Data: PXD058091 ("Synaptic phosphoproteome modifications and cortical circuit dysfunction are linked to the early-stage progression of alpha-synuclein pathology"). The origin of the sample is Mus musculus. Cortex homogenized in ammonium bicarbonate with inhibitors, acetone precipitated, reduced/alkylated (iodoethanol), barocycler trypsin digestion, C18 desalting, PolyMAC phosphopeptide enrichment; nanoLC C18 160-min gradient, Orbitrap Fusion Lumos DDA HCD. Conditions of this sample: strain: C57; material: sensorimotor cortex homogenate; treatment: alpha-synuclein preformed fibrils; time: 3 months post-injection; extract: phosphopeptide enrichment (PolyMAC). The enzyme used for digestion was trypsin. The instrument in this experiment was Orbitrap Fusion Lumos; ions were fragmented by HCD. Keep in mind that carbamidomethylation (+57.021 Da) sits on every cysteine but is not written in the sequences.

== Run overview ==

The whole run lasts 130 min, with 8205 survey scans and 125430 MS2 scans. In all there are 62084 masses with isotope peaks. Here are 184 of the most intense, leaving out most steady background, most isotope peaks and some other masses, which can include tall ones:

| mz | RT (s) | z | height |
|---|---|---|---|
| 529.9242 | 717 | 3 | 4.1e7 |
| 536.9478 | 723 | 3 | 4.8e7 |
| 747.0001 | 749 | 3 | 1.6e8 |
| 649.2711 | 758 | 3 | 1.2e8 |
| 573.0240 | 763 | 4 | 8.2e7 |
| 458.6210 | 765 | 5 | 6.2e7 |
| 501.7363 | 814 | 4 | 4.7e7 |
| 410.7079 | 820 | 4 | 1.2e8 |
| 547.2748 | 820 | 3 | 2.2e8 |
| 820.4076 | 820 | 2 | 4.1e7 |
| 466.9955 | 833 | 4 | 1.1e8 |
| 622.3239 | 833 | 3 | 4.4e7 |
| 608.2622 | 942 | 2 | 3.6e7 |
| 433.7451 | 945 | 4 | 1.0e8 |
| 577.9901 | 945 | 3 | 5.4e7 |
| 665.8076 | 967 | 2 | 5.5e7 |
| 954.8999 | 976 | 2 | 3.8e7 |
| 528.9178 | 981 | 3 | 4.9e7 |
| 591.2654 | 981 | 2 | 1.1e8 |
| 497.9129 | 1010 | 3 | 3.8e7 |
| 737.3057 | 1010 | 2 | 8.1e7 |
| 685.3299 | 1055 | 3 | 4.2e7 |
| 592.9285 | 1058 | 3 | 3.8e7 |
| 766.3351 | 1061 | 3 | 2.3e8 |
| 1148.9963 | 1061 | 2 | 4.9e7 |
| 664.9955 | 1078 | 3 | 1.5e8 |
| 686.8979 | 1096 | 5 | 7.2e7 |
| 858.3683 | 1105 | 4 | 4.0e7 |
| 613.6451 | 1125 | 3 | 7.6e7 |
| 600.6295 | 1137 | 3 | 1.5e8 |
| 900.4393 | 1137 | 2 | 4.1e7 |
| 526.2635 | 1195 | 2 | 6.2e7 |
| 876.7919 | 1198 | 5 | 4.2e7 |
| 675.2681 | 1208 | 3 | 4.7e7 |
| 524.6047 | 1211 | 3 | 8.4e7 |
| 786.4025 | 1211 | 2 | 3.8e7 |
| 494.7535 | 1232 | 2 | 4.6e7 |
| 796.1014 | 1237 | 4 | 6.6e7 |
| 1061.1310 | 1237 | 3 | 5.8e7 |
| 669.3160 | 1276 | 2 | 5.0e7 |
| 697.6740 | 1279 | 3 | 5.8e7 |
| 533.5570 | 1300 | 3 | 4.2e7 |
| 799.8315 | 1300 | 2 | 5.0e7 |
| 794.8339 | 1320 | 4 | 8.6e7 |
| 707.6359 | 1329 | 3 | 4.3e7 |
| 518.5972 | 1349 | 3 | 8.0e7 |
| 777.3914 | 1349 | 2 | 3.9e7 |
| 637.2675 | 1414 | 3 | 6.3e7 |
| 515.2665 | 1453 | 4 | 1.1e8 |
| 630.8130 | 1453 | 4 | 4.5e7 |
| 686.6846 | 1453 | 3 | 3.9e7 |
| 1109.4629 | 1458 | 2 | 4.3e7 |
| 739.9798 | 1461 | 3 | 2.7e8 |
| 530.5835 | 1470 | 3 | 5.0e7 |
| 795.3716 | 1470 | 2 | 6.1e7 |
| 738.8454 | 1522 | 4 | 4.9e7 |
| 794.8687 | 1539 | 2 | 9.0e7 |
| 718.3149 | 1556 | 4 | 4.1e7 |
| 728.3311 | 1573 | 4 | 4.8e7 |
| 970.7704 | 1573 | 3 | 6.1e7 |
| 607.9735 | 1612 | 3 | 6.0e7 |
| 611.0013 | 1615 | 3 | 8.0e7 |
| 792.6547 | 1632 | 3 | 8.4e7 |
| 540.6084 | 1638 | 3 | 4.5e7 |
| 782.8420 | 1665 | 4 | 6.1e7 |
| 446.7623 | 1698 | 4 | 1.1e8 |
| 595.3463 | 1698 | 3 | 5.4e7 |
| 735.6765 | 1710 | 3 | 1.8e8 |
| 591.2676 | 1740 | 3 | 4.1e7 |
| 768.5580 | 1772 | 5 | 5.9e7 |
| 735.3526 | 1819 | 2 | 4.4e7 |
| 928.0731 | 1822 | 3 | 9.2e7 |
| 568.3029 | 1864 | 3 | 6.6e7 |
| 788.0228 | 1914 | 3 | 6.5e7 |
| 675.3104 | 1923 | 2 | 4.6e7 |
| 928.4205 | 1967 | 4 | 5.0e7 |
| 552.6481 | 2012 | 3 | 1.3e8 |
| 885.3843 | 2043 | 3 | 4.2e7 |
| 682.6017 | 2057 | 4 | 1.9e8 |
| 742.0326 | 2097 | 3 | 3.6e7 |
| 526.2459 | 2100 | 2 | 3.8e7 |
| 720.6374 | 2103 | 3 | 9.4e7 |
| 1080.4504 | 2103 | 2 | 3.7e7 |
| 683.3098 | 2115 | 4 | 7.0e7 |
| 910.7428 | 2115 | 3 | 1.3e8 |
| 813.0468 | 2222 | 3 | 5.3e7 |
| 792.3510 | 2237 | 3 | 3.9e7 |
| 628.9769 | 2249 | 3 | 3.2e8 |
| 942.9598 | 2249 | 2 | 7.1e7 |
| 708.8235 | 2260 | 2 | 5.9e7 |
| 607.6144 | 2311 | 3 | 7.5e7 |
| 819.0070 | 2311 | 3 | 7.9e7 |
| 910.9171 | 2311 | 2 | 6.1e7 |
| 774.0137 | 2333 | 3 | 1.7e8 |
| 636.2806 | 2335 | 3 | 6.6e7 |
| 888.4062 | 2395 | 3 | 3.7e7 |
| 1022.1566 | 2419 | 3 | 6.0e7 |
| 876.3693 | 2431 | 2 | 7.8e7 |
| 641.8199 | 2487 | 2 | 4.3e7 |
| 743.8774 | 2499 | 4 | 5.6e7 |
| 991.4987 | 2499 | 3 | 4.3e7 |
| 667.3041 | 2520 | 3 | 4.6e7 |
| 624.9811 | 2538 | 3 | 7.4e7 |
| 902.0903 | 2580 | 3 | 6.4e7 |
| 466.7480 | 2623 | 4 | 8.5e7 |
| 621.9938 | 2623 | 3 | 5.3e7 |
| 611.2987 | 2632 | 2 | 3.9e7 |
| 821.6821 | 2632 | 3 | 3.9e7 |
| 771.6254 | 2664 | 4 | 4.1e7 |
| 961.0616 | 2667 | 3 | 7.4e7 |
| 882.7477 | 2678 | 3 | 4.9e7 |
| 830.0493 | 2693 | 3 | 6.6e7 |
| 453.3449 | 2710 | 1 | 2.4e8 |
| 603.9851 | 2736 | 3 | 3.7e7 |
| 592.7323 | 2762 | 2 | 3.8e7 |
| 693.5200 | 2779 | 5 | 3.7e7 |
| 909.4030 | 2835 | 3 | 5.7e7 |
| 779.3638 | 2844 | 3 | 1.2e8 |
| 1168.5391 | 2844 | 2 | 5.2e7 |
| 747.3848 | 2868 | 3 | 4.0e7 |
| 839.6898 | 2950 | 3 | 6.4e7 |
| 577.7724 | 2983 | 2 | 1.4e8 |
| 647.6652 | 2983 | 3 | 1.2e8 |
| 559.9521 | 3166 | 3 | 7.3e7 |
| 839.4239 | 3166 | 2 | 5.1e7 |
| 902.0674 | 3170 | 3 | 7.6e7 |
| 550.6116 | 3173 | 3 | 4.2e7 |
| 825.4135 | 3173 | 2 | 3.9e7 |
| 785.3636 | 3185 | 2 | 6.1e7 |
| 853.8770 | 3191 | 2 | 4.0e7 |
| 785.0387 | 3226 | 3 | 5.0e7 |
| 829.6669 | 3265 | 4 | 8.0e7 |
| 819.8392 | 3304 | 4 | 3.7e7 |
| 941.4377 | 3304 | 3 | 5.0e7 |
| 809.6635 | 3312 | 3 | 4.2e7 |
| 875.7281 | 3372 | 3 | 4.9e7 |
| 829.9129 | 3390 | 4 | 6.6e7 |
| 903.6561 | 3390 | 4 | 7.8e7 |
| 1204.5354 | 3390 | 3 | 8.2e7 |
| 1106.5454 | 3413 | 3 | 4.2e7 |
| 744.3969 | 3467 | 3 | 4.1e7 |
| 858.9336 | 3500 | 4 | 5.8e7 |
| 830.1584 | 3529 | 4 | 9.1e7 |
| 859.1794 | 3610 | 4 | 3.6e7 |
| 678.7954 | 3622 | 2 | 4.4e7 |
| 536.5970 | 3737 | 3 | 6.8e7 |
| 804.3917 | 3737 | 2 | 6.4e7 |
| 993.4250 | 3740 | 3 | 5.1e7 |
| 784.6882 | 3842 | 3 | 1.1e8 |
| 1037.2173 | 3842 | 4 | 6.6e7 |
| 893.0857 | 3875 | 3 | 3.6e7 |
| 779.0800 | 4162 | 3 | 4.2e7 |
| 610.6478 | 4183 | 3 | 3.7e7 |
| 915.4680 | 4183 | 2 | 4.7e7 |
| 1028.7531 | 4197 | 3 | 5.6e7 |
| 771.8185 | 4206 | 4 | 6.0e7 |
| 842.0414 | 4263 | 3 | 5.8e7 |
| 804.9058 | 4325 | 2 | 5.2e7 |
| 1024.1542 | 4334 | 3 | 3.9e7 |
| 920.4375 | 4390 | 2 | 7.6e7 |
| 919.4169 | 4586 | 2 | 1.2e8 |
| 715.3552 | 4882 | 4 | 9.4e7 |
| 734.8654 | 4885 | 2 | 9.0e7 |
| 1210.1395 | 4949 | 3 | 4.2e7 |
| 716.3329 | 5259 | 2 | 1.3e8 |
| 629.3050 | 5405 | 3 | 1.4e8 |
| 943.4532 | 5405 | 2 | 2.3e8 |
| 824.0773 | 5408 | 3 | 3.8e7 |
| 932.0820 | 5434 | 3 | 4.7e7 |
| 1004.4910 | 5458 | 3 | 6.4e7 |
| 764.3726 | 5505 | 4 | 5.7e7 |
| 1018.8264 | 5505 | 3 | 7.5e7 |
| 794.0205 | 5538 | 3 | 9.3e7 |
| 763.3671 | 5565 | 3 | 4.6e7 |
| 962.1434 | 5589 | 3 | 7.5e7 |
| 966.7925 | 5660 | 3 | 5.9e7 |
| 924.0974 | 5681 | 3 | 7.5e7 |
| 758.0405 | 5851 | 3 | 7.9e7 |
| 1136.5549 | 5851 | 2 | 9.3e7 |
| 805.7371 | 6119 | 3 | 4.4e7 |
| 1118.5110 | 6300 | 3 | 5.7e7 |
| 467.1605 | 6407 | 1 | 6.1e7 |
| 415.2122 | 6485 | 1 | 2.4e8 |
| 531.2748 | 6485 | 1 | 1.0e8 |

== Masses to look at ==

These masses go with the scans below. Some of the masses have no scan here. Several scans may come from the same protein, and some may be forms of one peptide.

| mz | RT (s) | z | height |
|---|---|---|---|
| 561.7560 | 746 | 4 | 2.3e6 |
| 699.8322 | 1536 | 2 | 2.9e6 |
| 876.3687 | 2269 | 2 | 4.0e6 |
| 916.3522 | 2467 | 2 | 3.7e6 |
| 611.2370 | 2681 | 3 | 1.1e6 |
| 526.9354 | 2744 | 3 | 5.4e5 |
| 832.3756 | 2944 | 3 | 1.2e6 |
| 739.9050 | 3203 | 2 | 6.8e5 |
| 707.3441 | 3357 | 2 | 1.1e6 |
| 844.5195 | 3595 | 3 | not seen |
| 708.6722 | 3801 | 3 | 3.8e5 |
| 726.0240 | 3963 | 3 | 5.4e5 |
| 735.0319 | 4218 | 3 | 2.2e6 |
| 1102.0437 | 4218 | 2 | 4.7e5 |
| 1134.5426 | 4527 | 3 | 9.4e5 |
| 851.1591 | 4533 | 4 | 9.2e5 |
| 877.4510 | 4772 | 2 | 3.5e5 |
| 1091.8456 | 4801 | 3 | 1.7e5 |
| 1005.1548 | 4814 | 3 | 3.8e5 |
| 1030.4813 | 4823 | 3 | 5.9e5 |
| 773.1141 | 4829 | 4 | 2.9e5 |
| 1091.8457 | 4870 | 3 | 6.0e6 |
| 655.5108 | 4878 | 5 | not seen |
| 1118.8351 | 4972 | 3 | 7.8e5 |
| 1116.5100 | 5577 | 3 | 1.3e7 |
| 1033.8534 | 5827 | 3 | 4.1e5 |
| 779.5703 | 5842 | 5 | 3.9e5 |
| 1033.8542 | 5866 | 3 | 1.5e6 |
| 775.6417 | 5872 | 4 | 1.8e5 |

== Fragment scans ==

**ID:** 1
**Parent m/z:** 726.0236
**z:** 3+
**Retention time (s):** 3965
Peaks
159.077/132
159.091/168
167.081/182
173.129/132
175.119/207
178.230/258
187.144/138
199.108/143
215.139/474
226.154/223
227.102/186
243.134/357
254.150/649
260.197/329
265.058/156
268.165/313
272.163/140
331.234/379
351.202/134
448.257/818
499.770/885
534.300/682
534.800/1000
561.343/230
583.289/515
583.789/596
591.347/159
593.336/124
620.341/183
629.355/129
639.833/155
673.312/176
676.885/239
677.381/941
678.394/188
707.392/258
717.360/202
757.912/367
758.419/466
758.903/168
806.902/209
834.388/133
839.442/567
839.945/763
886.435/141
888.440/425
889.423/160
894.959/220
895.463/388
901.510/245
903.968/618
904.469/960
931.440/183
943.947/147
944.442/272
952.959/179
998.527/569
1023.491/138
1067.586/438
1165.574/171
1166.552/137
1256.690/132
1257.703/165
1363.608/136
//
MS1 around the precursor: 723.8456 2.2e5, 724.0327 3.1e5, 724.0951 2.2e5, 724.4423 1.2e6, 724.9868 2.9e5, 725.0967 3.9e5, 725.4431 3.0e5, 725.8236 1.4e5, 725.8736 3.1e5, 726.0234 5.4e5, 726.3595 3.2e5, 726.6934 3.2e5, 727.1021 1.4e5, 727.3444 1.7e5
Identified fragments: 159.077 = b2, 254.150 = b3-H2O, 260.197 = y2, 272.163 = b3, 331.234 = y3, 593.336 = y11-H3PO4^2, 707.392 = y13-H3PO4^2, 717.360 = b13-H2O^2, 757.912 = y14-H3PO4^2, 758.419 = y14-H3PO4^2 M+1, 806.902 = y14^2, 839.442 = y15-H3PO4^2, 839.945 = y15-H3PO4^2 M+1, 888.440 = y15^2, 903.968 = y16-H3PO4^2, 904.469 = y16-H3PO4^2 M+1, 943.947 = y16-H2O^2, 944.442 = y16-NH3^2, 952.959 = y16^2, 1023.491 = y9-NH3
Suggested sequence: GTIEYTVESRDSLNS[Phospho]IALK, probability 40%; or GTIEYTVESRDS[Phospho]LNSIALK, probability 30%; or GTIEYTVES[Phospho]RDSLNSIALK, probability 15%
The site of the modification is ambiguous.

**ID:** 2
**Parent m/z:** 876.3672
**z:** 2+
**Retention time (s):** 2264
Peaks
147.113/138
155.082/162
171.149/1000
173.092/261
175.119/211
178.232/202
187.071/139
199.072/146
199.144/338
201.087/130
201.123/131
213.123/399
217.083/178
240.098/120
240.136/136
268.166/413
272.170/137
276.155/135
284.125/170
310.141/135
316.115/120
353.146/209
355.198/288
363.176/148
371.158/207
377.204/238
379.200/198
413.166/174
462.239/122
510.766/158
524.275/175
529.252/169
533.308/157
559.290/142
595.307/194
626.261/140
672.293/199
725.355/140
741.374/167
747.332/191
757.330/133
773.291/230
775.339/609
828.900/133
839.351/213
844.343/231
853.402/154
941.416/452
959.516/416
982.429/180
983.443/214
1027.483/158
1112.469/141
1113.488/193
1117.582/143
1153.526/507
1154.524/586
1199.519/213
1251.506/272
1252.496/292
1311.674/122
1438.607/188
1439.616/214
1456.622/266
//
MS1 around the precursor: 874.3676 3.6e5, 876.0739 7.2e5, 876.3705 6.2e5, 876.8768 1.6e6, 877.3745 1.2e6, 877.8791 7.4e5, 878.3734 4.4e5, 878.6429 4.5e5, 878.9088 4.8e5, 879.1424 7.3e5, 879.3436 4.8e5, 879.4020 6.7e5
Identified fragments: 147.113 = y1, 171.149 = a2, 199.144 = b2, 268.166 = b3-H2O, 276.155 = y2, 355.198 = b4-H2O, 377.204 = y3, 524.275 = y4, 595.307 = y5, 853.402 = y7, 982.429 = y8
Suggested sequence: VVSSTS[Phospho]EEEEAFTEK, probability 35%; or VVS[Phospho]STSEEEEAFTEK, probability 30%; or VVSST[Phospho]SEEEEAFTEK, probability 20%; or VVSS[Phospho]TSEEEEAFTEK, probability 10%
The site of the modification is ambiguous.

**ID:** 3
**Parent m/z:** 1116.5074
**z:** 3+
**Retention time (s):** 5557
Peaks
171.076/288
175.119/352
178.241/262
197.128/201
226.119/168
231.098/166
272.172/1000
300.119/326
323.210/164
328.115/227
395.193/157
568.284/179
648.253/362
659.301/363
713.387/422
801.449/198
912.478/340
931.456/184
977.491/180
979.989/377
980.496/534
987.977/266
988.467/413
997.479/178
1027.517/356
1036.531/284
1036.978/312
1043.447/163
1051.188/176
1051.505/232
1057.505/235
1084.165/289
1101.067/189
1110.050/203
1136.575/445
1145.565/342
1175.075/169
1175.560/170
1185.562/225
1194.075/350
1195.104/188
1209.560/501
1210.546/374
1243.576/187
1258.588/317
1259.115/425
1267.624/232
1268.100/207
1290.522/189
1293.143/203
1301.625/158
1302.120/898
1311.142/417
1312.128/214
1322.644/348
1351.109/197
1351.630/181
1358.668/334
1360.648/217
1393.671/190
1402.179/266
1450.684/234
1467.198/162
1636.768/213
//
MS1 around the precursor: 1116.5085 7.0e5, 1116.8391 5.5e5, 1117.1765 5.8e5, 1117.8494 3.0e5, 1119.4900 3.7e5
Identified fragments: 171.076 = b2-H2O, 175.119 = y1, 272.172 = y2, 300.119 = b3-H2O, 713.387 = y12^2, 801.449 = y7, 912.478 = y8-H2O, 1027.517 = y18-H3PO4^2, 1101.067 = y19-H3PO4^2, 1136.575 = y20-H3PO4^2, 1185.562 = y20^2, 1302.120 = y23-H3PO4^2, 1351.109 = y23^2, 1358.668 = y24-H3PO4^2, 1402.179 = y25-H3PO4^2
Suggested sequence: STEESLSEDAFTESELS[Phospho]PIREELLSSEPR, probability 75%; or STEESLSEDAFTES[Phospho]ELSPIREELLSSEPR, probability 15%
The site of the modification is ambiguous.

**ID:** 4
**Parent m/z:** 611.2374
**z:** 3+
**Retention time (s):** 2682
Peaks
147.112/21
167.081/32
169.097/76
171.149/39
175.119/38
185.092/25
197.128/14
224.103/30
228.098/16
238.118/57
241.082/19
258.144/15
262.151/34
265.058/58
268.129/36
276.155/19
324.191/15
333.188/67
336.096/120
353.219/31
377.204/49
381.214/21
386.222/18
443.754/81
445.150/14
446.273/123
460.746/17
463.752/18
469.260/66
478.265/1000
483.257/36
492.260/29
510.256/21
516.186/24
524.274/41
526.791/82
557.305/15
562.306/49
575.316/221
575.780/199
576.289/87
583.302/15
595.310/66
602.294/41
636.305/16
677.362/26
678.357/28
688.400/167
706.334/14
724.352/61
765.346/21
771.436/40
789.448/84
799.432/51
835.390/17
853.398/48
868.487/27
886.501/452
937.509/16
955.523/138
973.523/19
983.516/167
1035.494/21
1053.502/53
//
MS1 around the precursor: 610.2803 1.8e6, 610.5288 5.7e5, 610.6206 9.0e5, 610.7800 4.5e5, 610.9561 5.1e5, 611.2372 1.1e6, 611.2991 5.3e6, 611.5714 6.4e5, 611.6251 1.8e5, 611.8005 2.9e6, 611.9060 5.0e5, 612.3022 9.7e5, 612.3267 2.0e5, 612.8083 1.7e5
Identified fragments: 147.112 = y1, 171.149 = a2, 258.144 = y2-H2O, 276.155 = y2, 377.204 = y3, 524.274 = y4, 595.310 = y5, 706.334 = y6-H2O, 724.352 = y6, 835.390 = y7-H2O, 853.398 = y7
Suggested sequence: VVS[Phospho]STS[Phospho]EEEEAFTEK, probability 20%; or VVSS[Phospho]TS[Phospho]EEEEAFTEK, probability 20%; or VVS[Phospho]S[Phospho]TSEEEEAFTEK, probability 15%; or VVS[Phospho]ST[Phospho]SEEEEAFTEK, probability 10%
The site of the modification is ambiguous.

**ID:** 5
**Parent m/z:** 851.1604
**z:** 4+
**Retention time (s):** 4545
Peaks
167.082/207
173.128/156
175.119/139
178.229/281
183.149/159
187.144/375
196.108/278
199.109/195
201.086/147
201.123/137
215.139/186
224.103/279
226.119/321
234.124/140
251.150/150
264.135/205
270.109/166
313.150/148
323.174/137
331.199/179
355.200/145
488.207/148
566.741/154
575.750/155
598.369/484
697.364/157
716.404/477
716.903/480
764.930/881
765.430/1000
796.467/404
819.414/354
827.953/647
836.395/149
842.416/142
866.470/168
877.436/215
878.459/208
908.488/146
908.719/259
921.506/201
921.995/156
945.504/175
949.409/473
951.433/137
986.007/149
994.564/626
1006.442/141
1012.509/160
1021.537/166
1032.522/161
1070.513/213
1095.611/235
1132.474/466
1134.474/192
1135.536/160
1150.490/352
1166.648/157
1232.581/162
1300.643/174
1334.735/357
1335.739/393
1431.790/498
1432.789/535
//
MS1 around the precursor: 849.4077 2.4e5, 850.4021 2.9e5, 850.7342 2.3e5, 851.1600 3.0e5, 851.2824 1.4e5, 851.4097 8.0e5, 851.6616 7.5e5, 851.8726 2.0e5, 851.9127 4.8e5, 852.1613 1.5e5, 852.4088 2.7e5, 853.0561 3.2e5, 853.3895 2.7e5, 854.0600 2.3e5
Identified fragments: 167.082 = b2-H2O, 224.103 = b3-H2O, 226.119 = internal PGA, 313.150 = b4, 598.369 = y5, 716.404 = y14^2, 716.903 = y14^2 M+1, 764.930 = y15^2, 765.430 = y15^2 M+1, 796.467 = y7, 827.953 = y17-H3PO4^2, 949.409 = b10, 994.564 = y9, 1006.442 = b11, 1095.611 = y10, 1132.474 = b13-H2O, 1150.490 = b13, 1166.648 = y11, 1334.735 = y13, 1335.739 = y13 M+1, 1431.790 = y14, 1432.789 = y14 M+1
Suggested sequence: SPGAFDMSGVGGSLAESVGS[Phospho]PPPAATPTPTPPTRK, probability 85%

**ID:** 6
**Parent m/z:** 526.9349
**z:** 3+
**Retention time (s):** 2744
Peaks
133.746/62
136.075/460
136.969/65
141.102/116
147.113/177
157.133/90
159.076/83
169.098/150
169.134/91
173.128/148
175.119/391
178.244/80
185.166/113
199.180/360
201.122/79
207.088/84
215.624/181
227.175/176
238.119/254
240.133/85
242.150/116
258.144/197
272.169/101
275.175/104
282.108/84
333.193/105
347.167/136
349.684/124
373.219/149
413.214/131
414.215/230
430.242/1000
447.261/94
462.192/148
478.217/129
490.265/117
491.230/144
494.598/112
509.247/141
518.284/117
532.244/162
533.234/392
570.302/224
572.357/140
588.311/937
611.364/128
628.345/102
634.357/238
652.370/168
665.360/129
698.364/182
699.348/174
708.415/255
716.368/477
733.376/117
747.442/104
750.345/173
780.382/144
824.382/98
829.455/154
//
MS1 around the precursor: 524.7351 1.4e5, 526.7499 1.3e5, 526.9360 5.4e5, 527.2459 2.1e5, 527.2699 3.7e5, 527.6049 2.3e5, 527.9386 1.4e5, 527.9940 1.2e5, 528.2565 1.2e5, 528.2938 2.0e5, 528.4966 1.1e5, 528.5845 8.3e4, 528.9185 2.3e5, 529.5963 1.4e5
Identified fragments: 141.102 = internal PA-CO, 159.076 = internal GT, 169.098 = internal PA, 173.128 = internal LS-CO, 175.119 = y1, 199.180 = a2, 201.122 = internal LS, 215.624 = y4^2, 227.175 = b2, 242.150 = internal LQ, 333.193 = y3, 349.684 = y7-H2O^2, 413.214 = y4-NH3, 430.242 = y4, 490.265 = y10-H2O^2, 570.302 = y6-H2O, 588.311 = y6, 652.370 = b7-H3PO4, 698.364 = y7-H2O, 699.348 = y7-NH3, 716.368 = y7, 750.345 = b7, 829.455 = y8
Suggested sequence: LLSTS[Phospho]PALQGTPASR, probability 75%; or LLS[Phospho]TSPALQGTPASR, probability 15%; or LLST[Phospho]SPALQGTPASR, probability 10%
The site of the modification is ambiguous.

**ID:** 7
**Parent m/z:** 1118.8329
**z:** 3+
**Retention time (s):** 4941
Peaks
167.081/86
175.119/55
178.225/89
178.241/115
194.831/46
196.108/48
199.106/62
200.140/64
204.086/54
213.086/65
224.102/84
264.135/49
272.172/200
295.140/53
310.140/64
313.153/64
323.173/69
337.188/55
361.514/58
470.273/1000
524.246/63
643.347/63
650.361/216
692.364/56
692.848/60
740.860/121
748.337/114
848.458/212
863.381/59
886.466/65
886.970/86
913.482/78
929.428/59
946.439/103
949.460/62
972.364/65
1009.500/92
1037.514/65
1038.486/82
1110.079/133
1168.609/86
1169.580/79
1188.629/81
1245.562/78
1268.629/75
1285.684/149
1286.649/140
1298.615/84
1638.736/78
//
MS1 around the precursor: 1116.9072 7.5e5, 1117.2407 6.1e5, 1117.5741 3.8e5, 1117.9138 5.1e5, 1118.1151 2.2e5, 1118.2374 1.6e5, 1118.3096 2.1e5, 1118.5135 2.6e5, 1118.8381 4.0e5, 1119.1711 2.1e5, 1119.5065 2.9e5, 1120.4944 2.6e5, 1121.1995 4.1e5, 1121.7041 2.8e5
Identified fragments: 167.081 = b2-H3PO4, 175.119 = y1, 199.106 = internal TP, 224.102 = b3-H3PO4, 295.140 = b4-H3PO4, 337.188 = internal PPAA, 470.273 = y4, 524.246 = y9^2, 643.347 = y13-H3PO4^2, 650.361 = y6-H3PO4, 740.860 = y14^2, 748.337 = y6, 848.458 = y8-H3PO4, 946.439 = y8, 1188.629 = y12-H3PO4, 1245.562 = b14-H3PO4, 1285.684 = y13-H3PO4
Suggested sequence: S[Phospho]PGAFDMSGVGGSLAESVGSPPPAATPTPT[Phospho]PPTR at M+1, probability 50%; or SPGAFDMSGVGGSLAESVGS[Phospho]PPPAATPTPT[Phospho]PPTR at M+1, probability 15%; or SPGAFDMS[Phospho]GVGGSLAESVGSPPPAATPTPT[Phospho]PPTR at M+1, probability 10%
The site of the modification is ambiguous.

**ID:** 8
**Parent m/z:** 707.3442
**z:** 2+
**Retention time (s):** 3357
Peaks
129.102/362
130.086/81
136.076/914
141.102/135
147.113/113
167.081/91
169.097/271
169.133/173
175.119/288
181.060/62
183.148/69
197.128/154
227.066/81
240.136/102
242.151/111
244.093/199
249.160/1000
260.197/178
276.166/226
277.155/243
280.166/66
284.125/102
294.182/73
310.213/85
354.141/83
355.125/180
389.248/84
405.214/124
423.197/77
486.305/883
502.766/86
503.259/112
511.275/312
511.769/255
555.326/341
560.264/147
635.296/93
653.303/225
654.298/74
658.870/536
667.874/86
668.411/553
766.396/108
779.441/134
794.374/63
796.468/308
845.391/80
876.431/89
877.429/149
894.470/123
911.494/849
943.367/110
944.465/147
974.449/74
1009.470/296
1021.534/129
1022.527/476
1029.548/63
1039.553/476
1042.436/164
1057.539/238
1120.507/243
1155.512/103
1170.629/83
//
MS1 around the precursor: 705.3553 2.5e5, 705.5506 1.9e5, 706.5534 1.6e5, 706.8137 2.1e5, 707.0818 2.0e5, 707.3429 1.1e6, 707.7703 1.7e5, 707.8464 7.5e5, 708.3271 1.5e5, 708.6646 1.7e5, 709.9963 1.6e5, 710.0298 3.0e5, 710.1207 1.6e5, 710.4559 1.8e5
Identified fragments: 136.076 = Imm-Y, 175.119 = y1, 242.151 = internal LQ, 244.093 = internal QD, 249.160 = a2, 276.166 = y2, 277.155 = b2, 389.248 = y3, 405.214 = b3, 486.305 = y4, 555.326 = y5-H3PO4, 560.264 = y9-H2O^2, 635.296 = y5-H2O, 653.303 = y5, 668.411 = y6-H3PO4, 766.396 = y6, 796.468 = y7-H3PO4, 876.431 = y7-H2O, 877.429 = y7-NH3, 911.494 = y8-H3PO4, 1009.470 = y8, 1039.553 = y9-H3PO4, 1120.507 = b9-H2O
Suggested sequence: YLQDQLS[Phospho]PLTR, probability 99%

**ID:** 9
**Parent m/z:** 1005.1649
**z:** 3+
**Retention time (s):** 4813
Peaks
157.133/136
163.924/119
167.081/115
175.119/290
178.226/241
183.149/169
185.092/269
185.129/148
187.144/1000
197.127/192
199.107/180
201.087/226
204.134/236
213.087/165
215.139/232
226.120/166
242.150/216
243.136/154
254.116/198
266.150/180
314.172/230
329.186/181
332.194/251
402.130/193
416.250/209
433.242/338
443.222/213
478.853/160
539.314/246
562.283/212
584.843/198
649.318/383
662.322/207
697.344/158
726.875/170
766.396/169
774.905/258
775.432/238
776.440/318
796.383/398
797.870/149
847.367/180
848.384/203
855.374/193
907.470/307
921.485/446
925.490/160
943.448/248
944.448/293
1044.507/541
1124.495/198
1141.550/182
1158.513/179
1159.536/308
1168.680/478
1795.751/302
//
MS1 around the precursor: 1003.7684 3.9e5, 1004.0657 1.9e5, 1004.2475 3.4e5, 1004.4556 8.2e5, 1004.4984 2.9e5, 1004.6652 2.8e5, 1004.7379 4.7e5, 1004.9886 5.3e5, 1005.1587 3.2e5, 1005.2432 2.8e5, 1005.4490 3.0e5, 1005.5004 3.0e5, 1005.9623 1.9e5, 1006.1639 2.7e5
Identified fragments: 157.133 = a2, 175.119 = y1, 185.129 = b2, 266.150 = internal PPA, 314.172 = b3, 329.186 = internal SIQ, 443.222 = b4, 539.314 = y5, 766.396 = y16-NH3^2, 774.905 = y16^2, 921.485 = y9, 943.448 = y28^3, 1044.507 = y22-H3PO4^2, 1141.550 = y23-NH3^2
Suggested sequence: ALEEALSIQASPSS[Phospho]PPAAFGSPEGVGGHLR at M+1, probability 25%; or ALEEALSIQAS[Phospho]PSSPPAAFGSPEGVGGHLR at M+1, probability 25%; or ALEEALSIQASPS[Phospho]SPPAAFGSPEGVGGHLR at M+1, probability 5%; or ALEEALSIQASPSSPPAAFGS[Phospho]PEGVGGHLR at M+1, probability 5%
The site of the modification is ambiguous.

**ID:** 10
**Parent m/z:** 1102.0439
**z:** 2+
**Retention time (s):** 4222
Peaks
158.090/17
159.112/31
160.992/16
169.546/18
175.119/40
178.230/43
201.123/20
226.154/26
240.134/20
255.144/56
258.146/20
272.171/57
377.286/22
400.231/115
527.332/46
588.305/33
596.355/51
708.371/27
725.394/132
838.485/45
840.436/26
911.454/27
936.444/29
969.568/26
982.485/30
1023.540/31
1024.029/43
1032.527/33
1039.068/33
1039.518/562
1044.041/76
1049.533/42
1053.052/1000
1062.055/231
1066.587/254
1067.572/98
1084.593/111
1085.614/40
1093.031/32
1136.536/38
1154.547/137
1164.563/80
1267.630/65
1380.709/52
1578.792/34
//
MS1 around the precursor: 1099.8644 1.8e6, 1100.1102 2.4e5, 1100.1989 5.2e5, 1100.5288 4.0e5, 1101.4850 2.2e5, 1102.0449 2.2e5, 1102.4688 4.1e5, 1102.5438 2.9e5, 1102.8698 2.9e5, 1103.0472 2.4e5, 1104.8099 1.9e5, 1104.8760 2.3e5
Identified fragments: 158.090 = y1-NH3, 175.119 = y1, 201.123 = b2, 255.144 = y2-NH3, 272.171 = y2, 400.231 = y4, 527.332 = b5, 596.355 = b6-H3PO4, 708.371 = y7-NH3, 725.394 = y7, 838.485 = b8-H3PO4, 911.454 = y9, 936.444 = b8, 982.485 = y10, 1032.527 = b9-NH3, 1039.518 = y11, 1049.533 = b9, 1053.052 = p-H3PO4^2, 1066.587 = b10-H3PO4, 1093.031 = p-H2O^2, 1136.536 = y12-H2O, 1154.547 = y12, 1164.563 = b10, 1267.630 = y13, 1380.709 = b14-H3PO4, 1578.792 = y16-H3PO4
Suggested sequence: SLLGRS[Phospho]LELN[Deamidated]GAGEPVEGAPR, probability 90%

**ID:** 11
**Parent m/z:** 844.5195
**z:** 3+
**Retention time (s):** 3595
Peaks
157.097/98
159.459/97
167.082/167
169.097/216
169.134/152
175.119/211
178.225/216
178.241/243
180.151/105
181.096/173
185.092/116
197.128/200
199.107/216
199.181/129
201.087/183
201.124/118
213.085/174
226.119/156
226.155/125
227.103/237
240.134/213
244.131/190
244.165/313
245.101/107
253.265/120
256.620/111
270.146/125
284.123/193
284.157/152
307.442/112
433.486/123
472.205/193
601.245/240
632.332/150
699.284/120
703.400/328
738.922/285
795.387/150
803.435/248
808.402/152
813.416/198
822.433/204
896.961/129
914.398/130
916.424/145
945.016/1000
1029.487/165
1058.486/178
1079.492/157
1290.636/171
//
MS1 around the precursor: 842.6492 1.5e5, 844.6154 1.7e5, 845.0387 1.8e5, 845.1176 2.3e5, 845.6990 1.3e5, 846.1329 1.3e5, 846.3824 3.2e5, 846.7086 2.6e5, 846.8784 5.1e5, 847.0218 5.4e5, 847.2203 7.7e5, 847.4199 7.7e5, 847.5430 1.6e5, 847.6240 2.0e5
Identified fragments: -
Suggested sequence: no reliable match

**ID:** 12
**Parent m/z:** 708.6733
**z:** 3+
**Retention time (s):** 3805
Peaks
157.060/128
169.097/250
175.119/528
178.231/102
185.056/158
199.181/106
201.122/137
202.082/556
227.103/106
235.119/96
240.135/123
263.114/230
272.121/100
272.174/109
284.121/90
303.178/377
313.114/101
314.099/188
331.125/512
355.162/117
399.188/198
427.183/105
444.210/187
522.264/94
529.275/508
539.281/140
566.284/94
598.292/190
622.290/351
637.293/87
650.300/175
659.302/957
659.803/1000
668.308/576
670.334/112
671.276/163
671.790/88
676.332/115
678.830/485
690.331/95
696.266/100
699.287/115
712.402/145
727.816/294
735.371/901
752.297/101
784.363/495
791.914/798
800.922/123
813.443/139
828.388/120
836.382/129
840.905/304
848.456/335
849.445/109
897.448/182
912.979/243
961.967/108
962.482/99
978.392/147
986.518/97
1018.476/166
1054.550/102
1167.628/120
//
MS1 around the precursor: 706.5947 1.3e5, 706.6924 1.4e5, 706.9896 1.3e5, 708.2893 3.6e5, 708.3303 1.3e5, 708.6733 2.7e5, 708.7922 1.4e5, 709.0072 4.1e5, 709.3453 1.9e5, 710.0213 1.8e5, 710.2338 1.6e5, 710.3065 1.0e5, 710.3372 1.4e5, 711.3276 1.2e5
Identified fragments: 175.119 = y1, 185.056 = b2-NH3, 202.082 = b2, 227.103 = internal PE, 303.178 = y2, 313.114 = b3-H2O, 314.099 = b3-NH3, 331.125 = b3, 355.162 = internal PEQ, 427.183 = b4-NH3, 444.210 = b4, 529.275 = y4, 539.281 = b5-H2O, 598.292 = y5-H3PO4, 622.290 = y11-H3PO4^2, 671.276 = y11^2, 678.830 = y12-H3PO4^2, 696.266 = y5, 727.816 = y12^2, 735.371 = y13-H3PO4^2, 784.363 = y13^2, 791.914 = y14-H3PO4^2, 840.905 = y14^2, 848.456 = y15-H3PO4^2, 897.448 = y15^2, 912.979 = y16-H3PO4^2, 961.967 = y16^2
Suggested sequence: SNELLLLTSREGDS[Phospho]PEQR, probability 99%

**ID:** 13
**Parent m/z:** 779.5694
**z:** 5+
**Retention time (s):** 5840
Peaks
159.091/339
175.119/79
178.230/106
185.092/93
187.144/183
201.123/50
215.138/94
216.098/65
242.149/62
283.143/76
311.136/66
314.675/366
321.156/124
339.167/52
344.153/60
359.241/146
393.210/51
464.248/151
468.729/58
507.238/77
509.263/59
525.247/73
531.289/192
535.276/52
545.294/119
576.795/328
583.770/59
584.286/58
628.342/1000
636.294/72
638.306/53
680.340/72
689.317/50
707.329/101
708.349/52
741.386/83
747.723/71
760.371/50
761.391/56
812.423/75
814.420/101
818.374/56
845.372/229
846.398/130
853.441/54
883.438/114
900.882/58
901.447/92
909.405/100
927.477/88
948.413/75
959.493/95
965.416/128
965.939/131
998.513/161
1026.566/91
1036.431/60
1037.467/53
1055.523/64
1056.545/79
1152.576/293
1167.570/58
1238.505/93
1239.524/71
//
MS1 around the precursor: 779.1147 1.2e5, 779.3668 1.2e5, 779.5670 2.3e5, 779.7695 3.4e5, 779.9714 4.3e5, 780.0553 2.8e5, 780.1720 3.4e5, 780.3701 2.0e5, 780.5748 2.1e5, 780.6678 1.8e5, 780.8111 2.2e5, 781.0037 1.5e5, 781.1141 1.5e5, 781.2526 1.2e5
Identified fragments: 159.091 = Imm-W, 175.119 = y1, 185.092 = internal PS, 187.144 = a2, 201.123 = internal IS, 215.138 = b2, 216.098 = internal SQ, 314.675 = y6^2, 339.167 = internal PGPS, 359.241 = y3, 507.238 = b4, 525.247 = internal PGPSW, 531.289 = y5, 576.795 = y11^2, 628.342 = y6, 636.294 = b5, 689.317 = b6-H2O, 707.329 = b6, 814.420 = y7, 883.438 = y8-H2O, 901.447 = y8, 965.416 = b8, 998.513 = y9, 1036.431 = b9, 1055.523 = y10, 1152.576 = y11, 1238.505 = b11
Suggested sequence: TLYEEAEEASDISQQVANLAIS[Phospho]PTTPGPSWPGDALR, probability 40%; or TLYEEAEEASDIS[Phospho]QQVANLAISPTTPGPSWPGDALR, probability 25%; or TLYEEAEEASDISQQVANLAISPTT[Phospho]PGPSWPGDALR, probability 15%; or TLYEEAEEASDISQQVANLAISPT[Phospho]TPGPSWPGDALR, probability 5%
The site of the modification is ambiguous.

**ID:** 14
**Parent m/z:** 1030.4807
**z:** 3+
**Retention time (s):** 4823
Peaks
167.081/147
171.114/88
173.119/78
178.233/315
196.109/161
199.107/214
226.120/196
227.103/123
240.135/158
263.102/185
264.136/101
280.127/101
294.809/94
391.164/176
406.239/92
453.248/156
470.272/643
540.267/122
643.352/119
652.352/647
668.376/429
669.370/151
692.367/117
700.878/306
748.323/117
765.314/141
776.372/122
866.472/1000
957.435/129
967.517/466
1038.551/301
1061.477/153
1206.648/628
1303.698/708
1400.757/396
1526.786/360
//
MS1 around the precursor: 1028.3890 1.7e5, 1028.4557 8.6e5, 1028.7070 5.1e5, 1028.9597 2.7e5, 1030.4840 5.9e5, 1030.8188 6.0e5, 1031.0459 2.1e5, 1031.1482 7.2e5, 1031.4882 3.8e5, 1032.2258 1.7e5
Identified fragments: 171.114 = internal TP-CO, 199.107 = internal TP, 240.135 = internal PAA, 263.102 = internal FD, 391.164 = b4, 453.248 = y4-NH3, 470.272 = y4, 643.352 = y13-H2O^2, 652.352 = y13^2, 668.376 = y6, 692.367 = y14-NH3^2, 700.878 = y14^2, 765.314 = b8, 866.472 = y8, 967.517 = y9, 1038.551 = y10, 1061.477 = b12-H2O, 1206.648 = y12, 1303.698 = y13, 1400.757 = y14, 1526.786 = y16-H3PO4
Suggested sequence: GAFDMSGVGGSLAESVGS[Phospho]PPPAATPTPTPPTR, probability 85%

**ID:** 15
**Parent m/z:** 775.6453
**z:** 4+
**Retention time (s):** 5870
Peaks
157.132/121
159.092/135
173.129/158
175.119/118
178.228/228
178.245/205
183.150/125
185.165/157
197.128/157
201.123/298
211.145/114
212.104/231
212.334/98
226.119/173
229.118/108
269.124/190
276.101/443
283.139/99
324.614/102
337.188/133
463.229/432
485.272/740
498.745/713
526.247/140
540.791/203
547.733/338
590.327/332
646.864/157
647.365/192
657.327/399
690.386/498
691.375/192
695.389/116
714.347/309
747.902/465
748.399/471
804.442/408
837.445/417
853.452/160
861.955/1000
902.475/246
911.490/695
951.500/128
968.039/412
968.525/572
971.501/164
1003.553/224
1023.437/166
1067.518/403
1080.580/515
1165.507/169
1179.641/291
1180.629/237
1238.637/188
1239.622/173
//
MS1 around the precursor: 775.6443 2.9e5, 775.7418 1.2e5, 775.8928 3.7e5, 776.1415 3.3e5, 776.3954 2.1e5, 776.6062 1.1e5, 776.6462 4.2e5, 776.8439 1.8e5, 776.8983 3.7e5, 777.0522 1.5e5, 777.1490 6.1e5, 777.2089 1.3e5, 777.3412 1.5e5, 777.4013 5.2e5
Identified fragments: 173.129 = internal SL-CO, 201.123 = internal SL, 212.104 = internal PN, 229.118 = internal DL, 269.124 = internal GPN, 283.139 = internal PNA, 485.272 = y5, 540.791 = y11^2, 590.327 = y12^2, 646.864 = y13^2, 647.365 = y13^2 M+1, 657.327 = b6-H3PO4, 690.386 = y14^2, 714.347 = b7-H3PO4, 747.902 = y15^2, 748.399 = y15^2 M+1, 804.442 = y16^2, 837.445 = y9, 853.452 = y17-NH3^2, 861.955 = y17^2, 902.475 = y18-H2O^2, 911.490 = y18^2, 968.039 = y19^2, 1003.553 = y20^2, 1067.518 = b11-H3PO4, 1080.580 = y11, 1165.507 = b11, 1179.641 = y12
Suggested sequence: T[Phospho]PESFLGPNAALVDLDSLVSRPGPTPPGSK, probability 85%; or TPES[Phospho]FLGPNAALVDLDSLVSRPGPTPPGSK, probability 15%
The site of the modification is ambiguous.

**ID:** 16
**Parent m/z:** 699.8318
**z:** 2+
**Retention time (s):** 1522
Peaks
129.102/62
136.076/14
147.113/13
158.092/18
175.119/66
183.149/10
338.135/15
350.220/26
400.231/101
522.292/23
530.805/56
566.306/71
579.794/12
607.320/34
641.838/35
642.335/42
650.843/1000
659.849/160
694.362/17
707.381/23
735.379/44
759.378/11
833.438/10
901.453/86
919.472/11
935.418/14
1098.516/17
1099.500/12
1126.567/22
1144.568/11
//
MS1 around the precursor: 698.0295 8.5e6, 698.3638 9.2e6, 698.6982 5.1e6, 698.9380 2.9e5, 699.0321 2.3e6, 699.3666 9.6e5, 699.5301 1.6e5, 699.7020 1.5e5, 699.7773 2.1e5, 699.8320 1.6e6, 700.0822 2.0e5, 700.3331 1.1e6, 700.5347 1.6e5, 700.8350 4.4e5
Identified fragments: 158.092 = y1-NH3, 175.119 = y1, 338.135 = b3, 400.231 = y3, 530.805 = y9-H3PO4^2, 566.306 = y5-H3PO4, 579.794 = y9^2, 607.320 = b5, 650.843 = p-H3PO4^2, 694.362 = y6-H3PO4, 707.381 = a6, 735.379 = b6, 901.453 = b8-H3PO4, 1126.567 = b10-H3PO4
Suggested sequence: [Gln->pyro-Glu]-QEPLRQPS[Phospho]PQR, probability 99%

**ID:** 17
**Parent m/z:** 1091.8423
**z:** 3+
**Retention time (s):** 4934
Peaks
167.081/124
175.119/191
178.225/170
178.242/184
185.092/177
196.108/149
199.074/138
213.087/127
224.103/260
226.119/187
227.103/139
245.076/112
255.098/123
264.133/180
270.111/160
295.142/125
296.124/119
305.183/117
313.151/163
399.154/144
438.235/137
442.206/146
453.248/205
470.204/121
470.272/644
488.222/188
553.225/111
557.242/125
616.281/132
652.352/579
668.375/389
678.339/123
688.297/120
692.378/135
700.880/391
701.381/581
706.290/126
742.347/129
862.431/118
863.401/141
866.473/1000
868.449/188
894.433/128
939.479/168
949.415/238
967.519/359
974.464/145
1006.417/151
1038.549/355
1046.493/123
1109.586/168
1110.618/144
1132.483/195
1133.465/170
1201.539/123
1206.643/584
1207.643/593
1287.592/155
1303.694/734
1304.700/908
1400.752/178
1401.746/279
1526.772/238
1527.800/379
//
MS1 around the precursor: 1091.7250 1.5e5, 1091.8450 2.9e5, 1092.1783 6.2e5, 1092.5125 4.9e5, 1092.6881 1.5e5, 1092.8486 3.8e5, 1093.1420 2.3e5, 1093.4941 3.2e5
Relative to scan 5, this peptide measures about 128.11 Da lighter. The peaks in common include that scan's b4 and b10. Moved by the same mass: scan 5's y5 to 470.272 (y4 here), y7 to 668.375 (y6 here), y9 to 866.473 (y8 here), y10 to 967.519 (y9 here), y11 to 1038.549 (y10 here).
Identified fragments: 167.081 = b2-H2O, 175.119 = y1, 185.092 = b2, 224.103 = b3-H2O, 226.119 = internal PGA, 295.142 = b4-H2O, 313.151 = b4, 438.235 = internal PPAAT, 442.206 = b5-H2O, 453.248 = y4-NH3, 470.272 = y4, 557.242 = b6-H2O, 652.352 = y13^2, 668.375 = y6, 692.378 = y14-NH3^2, 700.880 = y14^2, 701.381 = y14^2 M+1, 706.290 = b7, 862.431 = y17^2, 866.473 = y8, 949.415 = b10, 967.519 = y9, 1006.417 = b11, 1038.549 = y10, 1109.586 = y11, 1132.483 = b13-H2O, 1206.643 = y12, 1207.643 = y12 M+1, 1303.694 = y13, 1304.700 = y13 M+1, 1400.752 = y14, 1401.746 = y14 M+1, 1526.772 = y16-H3PO4
Suggested sequence: SPGAFDMSGVGGSLAESVGS[Phospho]PPPAATPTPTPPTR, probability 75%; or SPGAFDMSGVGGSLAES[Phospho]VGSPPPAATPTPTPPTR, probability 15%; or SPGAFDMSGVGGS[Phospho]LAESVGSPPPAATPTPTPPTR, probability 5%
The site of the modification is ambiguous.

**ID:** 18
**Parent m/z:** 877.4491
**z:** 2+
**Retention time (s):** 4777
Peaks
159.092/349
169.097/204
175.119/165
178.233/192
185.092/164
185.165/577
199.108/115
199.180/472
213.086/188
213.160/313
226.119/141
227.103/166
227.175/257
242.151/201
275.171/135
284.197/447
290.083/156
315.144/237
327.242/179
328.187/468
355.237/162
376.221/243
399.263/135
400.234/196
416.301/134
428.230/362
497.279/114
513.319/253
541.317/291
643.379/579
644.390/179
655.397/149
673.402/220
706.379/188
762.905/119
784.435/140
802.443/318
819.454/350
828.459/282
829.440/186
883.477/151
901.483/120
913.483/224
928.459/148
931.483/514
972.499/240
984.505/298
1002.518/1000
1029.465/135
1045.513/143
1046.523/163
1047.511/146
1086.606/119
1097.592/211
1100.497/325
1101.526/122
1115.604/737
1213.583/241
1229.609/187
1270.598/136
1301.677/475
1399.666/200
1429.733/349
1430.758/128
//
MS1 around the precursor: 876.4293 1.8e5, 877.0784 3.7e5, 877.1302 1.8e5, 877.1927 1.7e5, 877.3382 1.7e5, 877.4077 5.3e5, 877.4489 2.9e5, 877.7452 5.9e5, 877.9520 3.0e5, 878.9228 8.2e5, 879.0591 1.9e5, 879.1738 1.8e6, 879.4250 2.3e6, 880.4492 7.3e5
Identified fragments: 159.092 = Imm-W, 199.180 = a2, 227.175 = b2, 242.151 = internal LGA, 284.197 = b3, 315.144 = internal GAW, 327.242 = a4, 355.237 = b4, 416.301 = y3, 428.230 = internal LGAW, 513.319 = a5, 541.317 = b5, 673.402 = y6-H3PO4, 802.443 = y7-H3PO4, 828.459 = p-H3PO4^2, 931.483 = y8-H3PO4, 1002.518 = y9-H3PO4, 1029.465 = y8, 1100.497 = y9, 1115.604 = y10-H3PO4, 1213.583 = y10, 1301.677 = y11-H3PO4, 1399.666 = y11, 1429.733 = y13-H3PO4
Suggested sequence: ILGAWLAEETSS[Phospho]LRK, probability 65%; or ILGAWLAEETS[Phospho]SLRK, probability 20%; or ILGAWLAEET[Phospho]SSLRK, probability 15%
The site of the modification is ambiguous.

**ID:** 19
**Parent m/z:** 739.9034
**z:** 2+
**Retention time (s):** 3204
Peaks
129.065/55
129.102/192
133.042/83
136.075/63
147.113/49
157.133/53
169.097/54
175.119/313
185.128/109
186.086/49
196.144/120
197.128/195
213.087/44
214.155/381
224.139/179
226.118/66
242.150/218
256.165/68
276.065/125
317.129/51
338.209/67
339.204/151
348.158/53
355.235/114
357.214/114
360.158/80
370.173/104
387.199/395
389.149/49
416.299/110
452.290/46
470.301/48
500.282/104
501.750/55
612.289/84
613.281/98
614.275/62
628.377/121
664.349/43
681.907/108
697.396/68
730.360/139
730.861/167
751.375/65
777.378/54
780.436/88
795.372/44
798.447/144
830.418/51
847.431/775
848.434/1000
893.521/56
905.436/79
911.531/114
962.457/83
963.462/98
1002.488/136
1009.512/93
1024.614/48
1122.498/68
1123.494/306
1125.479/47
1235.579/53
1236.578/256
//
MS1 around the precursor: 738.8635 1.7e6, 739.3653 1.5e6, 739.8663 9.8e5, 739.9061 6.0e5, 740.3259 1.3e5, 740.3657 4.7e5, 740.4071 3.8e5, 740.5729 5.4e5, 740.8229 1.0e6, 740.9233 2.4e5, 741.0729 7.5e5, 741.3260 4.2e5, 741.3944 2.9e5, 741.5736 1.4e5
Identified fragments: 129.102 = y1-H2O, 147.113 = y1, 157.133 = a2, 185.128 = b2, 256.165 = b3, 339.204 = b4-H2O, 357.214 = b4, 416.299 = y3, 452.290 = b5-H2O, 470.301 = b5, 628.377 = y5, 697.396 = y6-H3PO4, 795.372 = y6, 798.447 = y7-H3PO4, 911.531 = y8-H3PO4, 1009.512 = y8, 1024.614 = y9-H3PO4
Suggested sequence: IAATILTS[Phospho]PDLRK, probability 99%
Further peaks fit a co-eluting peptide: QLICDPSYIPDR, charge 2, m/z 738.86; its peaks: 175.119 = y1, 242.150 = b2, 355.235 = b3, 387.199 = y3, 500.282 = y4, 847.431 = y7, 962.457 = y8, 1235.579 = y10

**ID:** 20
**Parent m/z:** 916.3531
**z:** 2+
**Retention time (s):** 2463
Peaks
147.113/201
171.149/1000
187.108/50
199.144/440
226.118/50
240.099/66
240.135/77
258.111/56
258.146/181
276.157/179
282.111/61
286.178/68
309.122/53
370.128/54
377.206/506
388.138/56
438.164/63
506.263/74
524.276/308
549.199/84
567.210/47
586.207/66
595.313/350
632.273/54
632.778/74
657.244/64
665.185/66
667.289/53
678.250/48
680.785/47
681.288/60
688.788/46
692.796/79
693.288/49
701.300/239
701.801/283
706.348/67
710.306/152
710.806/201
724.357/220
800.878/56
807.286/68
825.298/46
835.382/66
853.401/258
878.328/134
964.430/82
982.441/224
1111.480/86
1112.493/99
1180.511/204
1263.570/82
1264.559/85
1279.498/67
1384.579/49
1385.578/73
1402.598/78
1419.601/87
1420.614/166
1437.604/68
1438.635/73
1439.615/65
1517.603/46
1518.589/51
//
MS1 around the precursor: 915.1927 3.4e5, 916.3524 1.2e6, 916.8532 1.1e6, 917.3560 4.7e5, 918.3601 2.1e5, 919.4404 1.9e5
Identified fragments: 147.113 = y1, 171.149 = a2, 187.108 = internal VS, 199.144 = b2, 258.146 = y2-H2O, 276.157 = y2, 286.178 = b3, 370.128 = internal EEE-H2O, 377.206 = y3, 388.138 = internal EEE, 506.263 = y4-H2O, 524.276 = y4, 595.313 = y5, 706.348 = y6-H2O, 724.357 = y6, 835.382 = y7-H2O, 853.401 = y7, 964.430 = y8-H2O, 982.441 = y8, 1111.480 = y9, 1112.493 = y9 M+1, 1180.511 = y10-H3PO4
Suggested sequence: VVSS[Phospho]TS[Phospho]EEEEAFTEK, probability 55%; or VVSST[Phospho]S[Phospho]EEEEAFTEK, probability 30%; or VVSS[Phospho]T[Phospho]SEEEEAFTEK, probability 10%
The site of the modification is ambiguous.

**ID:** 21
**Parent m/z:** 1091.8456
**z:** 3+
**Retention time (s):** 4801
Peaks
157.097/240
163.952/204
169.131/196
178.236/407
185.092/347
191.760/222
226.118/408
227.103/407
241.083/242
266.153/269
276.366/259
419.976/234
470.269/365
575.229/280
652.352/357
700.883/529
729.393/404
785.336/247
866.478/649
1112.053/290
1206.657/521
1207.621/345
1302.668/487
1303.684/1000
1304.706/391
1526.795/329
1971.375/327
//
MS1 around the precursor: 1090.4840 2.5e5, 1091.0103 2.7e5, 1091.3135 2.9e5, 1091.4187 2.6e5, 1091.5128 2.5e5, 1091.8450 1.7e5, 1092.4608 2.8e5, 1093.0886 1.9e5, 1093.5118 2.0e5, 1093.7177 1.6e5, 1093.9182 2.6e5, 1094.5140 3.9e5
Identified fragments: 157.097 = a2, 185.092 = b2, 226.118 = internal PGA, 470.269 = y4, 652.352 = y13^2, 700.883 = y14^2, 866.478 = y8, 1206.657 = y12, 1303.684 = y13, 1526.795 = y16-H3PO4
Suggested sequence: SPGAFDMSGVGGSLAESVGS[Phospho]PPPAATPTPTPPTR, probability 40%; or SPGAFDMS[Phospho]GVGGSLAESVGSPPPAATPTPTPPTR, probability 10%; or S[Phospho]PGAFDMSGVGGSLAESVGSPPPAATPTPTPPTR, probability 5%
The site of the modification is ambiguous.

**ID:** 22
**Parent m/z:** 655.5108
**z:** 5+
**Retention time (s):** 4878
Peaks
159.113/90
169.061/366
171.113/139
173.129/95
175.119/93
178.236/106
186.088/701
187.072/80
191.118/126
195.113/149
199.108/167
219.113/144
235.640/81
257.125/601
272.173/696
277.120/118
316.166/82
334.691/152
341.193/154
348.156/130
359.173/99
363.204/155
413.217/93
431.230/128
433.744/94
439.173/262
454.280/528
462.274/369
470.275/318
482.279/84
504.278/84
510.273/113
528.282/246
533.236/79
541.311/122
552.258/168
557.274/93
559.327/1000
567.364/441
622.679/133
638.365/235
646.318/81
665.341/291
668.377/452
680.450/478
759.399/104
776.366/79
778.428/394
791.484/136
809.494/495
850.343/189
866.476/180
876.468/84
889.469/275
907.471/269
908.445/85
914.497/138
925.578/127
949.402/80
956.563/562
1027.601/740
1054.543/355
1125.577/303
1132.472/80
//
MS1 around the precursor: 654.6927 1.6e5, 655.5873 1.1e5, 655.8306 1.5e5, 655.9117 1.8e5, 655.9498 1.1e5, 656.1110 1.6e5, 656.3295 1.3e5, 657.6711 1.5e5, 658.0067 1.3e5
Identified fragments: 175.119 = y1, 235.640 = y4^2, 334.691 = y6^2, 433.744 = y8^2, 470.275 = y4, 668.377 = y6, 850.343 = b9, 866.476 = y8, 949.402 = b10, 1132.472 = b13-H2O
Suggested sequence: SPGAFDMSGVGGSLAESVGS[Phospho]PPPAATPTPTPPTR, probability 25%; or SPGAFDMSGVGGS[Phospho]LAESVGSPPPAATPTPTPPTR, probability 10%; or S[Phospho]PGAFDMSGVGGSLAESVGSPPPAATPTPTPPTR, probability 10%; or SPGAFDMSGVGGSLAES[Phospho]VGSPPPAATPTPTPPTR, probability 10%
The site of the modification is ambiguous.

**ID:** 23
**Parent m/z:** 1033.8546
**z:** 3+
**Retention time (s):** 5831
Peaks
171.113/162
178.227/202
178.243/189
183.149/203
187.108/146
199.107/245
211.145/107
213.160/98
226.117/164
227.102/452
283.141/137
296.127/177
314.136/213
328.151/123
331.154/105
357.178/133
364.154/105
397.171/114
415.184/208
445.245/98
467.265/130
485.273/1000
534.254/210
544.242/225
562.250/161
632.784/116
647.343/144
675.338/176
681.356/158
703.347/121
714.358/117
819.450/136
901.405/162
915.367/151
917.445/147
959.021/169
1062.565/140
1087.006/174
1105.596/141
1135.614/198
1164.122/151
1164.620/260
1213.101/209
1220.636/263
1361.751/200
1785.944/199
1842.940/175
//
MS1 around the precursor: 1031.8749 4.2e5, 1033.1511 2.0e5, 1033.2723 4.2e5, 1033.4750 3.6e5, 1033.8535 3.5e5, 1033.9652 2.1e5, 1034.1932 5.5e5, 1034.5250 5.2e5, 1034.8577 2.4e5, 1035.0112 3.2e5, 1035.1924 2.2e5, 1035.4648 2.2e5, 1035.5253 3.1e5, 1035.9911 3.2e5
Identified fragments: 171.113 = a2, 187.108 = internal VS, 199.107 = b2, 213.160 = internal LV, 227.102 = internal PE, 283.141 = internal PNA, 296.127 = internal PES-H2O, 314.136 = internal PES, 328.151 = b3, 397.171 = b4-H2O, 415.184 = b4, 467.265 = y5-H2O, 485.273 = y5, 534.254 = a5, 544.242 = b5-H2O, 562.250 = b5, 647.343 = a6, 675.338 = b6, 714.358 = b7-H2O, 819.450 = y9-H3PO4, 959.021 = y19-H3PO4^2, 1062.565 = y11-H3PO4, 1135.614 = y23-H3PO4^2, 1164.122 = y24-H3PO4^2, 1164.620 = y24-H3PO4^2 M+1, 1213.101 = y24^2, 1361.751 = y14-H3PO4
Suggested sequence: TPESFLGPNAALVDLDSLVSRPGPT[Phospho]PPGSK, probability 75%; or TPESFLGPNAALVDLDSLVS[Phospho]RPGPTPPGSK, probability 10%
The site of the modification is ambiguous.

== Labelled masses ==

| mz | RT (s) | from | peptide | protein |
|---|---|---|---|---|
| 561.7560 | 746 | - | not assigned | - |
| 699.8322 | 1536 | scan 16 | [Gln->pyro-Glu]-QEPLRQPS[Phospho]PQR | Nlgn3 |
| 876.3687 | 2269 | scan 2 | VVSSTS[Phospho]EEEEAFTEK (site uncertain) | Oxr1 |
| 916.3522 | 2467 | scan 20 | VVSS[Phospho]TS[Phospho]EEEEAFTEK (site uncertain) | Oxr1 |
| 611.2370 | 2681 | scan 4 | VVS[Phospho]STS[Phospho]EEEEAFTEK (only a guess) | Oxr1, if the peptide is right |
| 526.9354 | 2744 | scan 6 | LLSTS[Phospho]PALQGTPASR (site uncertain) | Ncdn |
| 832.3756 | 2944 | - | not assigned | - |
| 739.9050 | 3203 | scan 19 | IAATILTS[Phospho]PDLRK | Got2 |
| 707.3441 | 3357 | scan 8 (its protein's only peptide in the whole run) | YLQDQLS[Phospho]PLTR | Tnip1 (rests on one peptide) |
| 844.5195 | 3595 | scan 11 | not assigned | - |
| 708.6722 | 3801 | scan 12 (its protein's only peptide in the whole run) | SNELLLLTSREGDS[Phospho]PEQR | Mitochondrial protein C2orf69 homolog (Q9D9H8) (rests on one peptide) |
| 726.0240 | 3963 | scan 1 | GTIEYTVESRDSLNS[Phospho]IALK (site uncertain) | Oxr1 |
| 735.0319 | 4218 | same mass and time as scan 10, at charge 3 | SLLGRS[Phospho]LELN[Deamidated]GAGEPVEGAPR | Strn4 |
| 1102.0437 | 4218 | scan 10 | SLLGRS[Phospho]LELN[Deamidated]GAGEPVEGAPR | Strn4 |
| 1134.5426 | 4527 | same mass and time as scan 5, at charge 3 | SPGAFDMSGVGGSLAESVGS[Phospho]PPPAATPTPTPPTRK | Epn1 |
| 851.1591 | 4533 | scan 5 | SPGAFDMSGVGGSLAESVGS[Phospho]PPPAATPTPTPPTRK | Epn1 |
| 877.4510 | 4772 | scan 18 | ILGAWLAEETSS[Phospho]LRK (site uncertain) | Ncdn |
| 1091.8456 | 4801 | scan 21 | SPGAFDMSGVGGSLAESVGS[Phospho]PPPAATPTPTPPTR (only a guess) | Epn1, if the peptide is right |
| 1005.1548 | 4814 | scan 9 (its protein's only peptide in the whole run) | ALEEALSIQASPSS[Phospho]PPAAFGSPEGVGGHLR at M+1 (only a guess) | Tnip1, if the peptide is right (rests on one peptide) |
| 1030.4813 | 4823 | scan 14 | GAFDMSGVGGSLAESVGS[Phospho]PPPAATPTPTPPTR | Epn1 |
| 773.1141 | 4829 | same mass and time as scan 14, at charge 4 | GAFDMSGVGGSLAESVGS[Phospho]PPPAATPTPTPPTR | Epn1 |
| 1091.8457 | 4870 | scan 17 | SPGAFDMSGVGGSLAESVGS[Phospho]PPPAATPTPTPPTR (site uncertain) | Epn1 |
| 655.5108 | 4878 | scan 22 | SPGAFDMSGVGGSLAESVGS[Phospho]PPPAATPTPTPPTR (only a guess) | Epn1, if the peptide is right |
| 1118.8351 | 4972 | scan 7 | S[Phospho]PGAFDMSGVGGSLAESVGSPPPAATPTPT[Phospho]PPTR at M+1 (uncertain) | Epn1, if the peptide is right |
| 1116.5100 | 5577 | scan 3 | STEESLSEDAFTESELS[Phospho]PIREELLSSEPR (site uncertain) | Oxr1 |
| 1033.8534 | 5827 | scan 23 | TPESFLGPNAALVDLDSLVSRPGPT[Phospho]PPGSK (site uncertain) | Epn1 |
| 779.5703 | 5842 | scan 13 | TLYEEAEEASDISQQVANLAIS[Phospho]PTTPGPSWPGDALR (site uncertain) | Ncdn |
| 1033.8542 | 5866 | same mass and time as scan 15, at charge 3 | T[Phospho]PESFLGPNAALVDLDSLVSRPGPTPPGSK (site uncertain) | Epn1 |
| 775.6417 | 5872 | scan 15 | T[Phospho]PESFLGPNAALVDLDSLVSRPGPTPPGSK (site uncertain) | Epn1 |

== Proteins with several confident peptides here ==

- Scans 1, 2, 3 and 20: 3 peptides of Oxidation resistance protein 1 (Oxr1, Q4KMM3). These scans cover residues 96-114, 199-213 and 330-358 of its 866 residues. Scan 4 may belong here too.
- Scans 5, 14, 15, 17 and 23: 4 peptides of Epsin-1 (Epn1, Q80VP1). These scans cover residues 434-498 of its 575 residues. Scans 7, 21 and 22 may belong here too.
- Scans 6, 13 and 18: 3 peptides of Neurochondrin (Ncdn, Q9Z0E0). These scans cover residues 398-412, 427-462 and 579-593 of its 729 residues.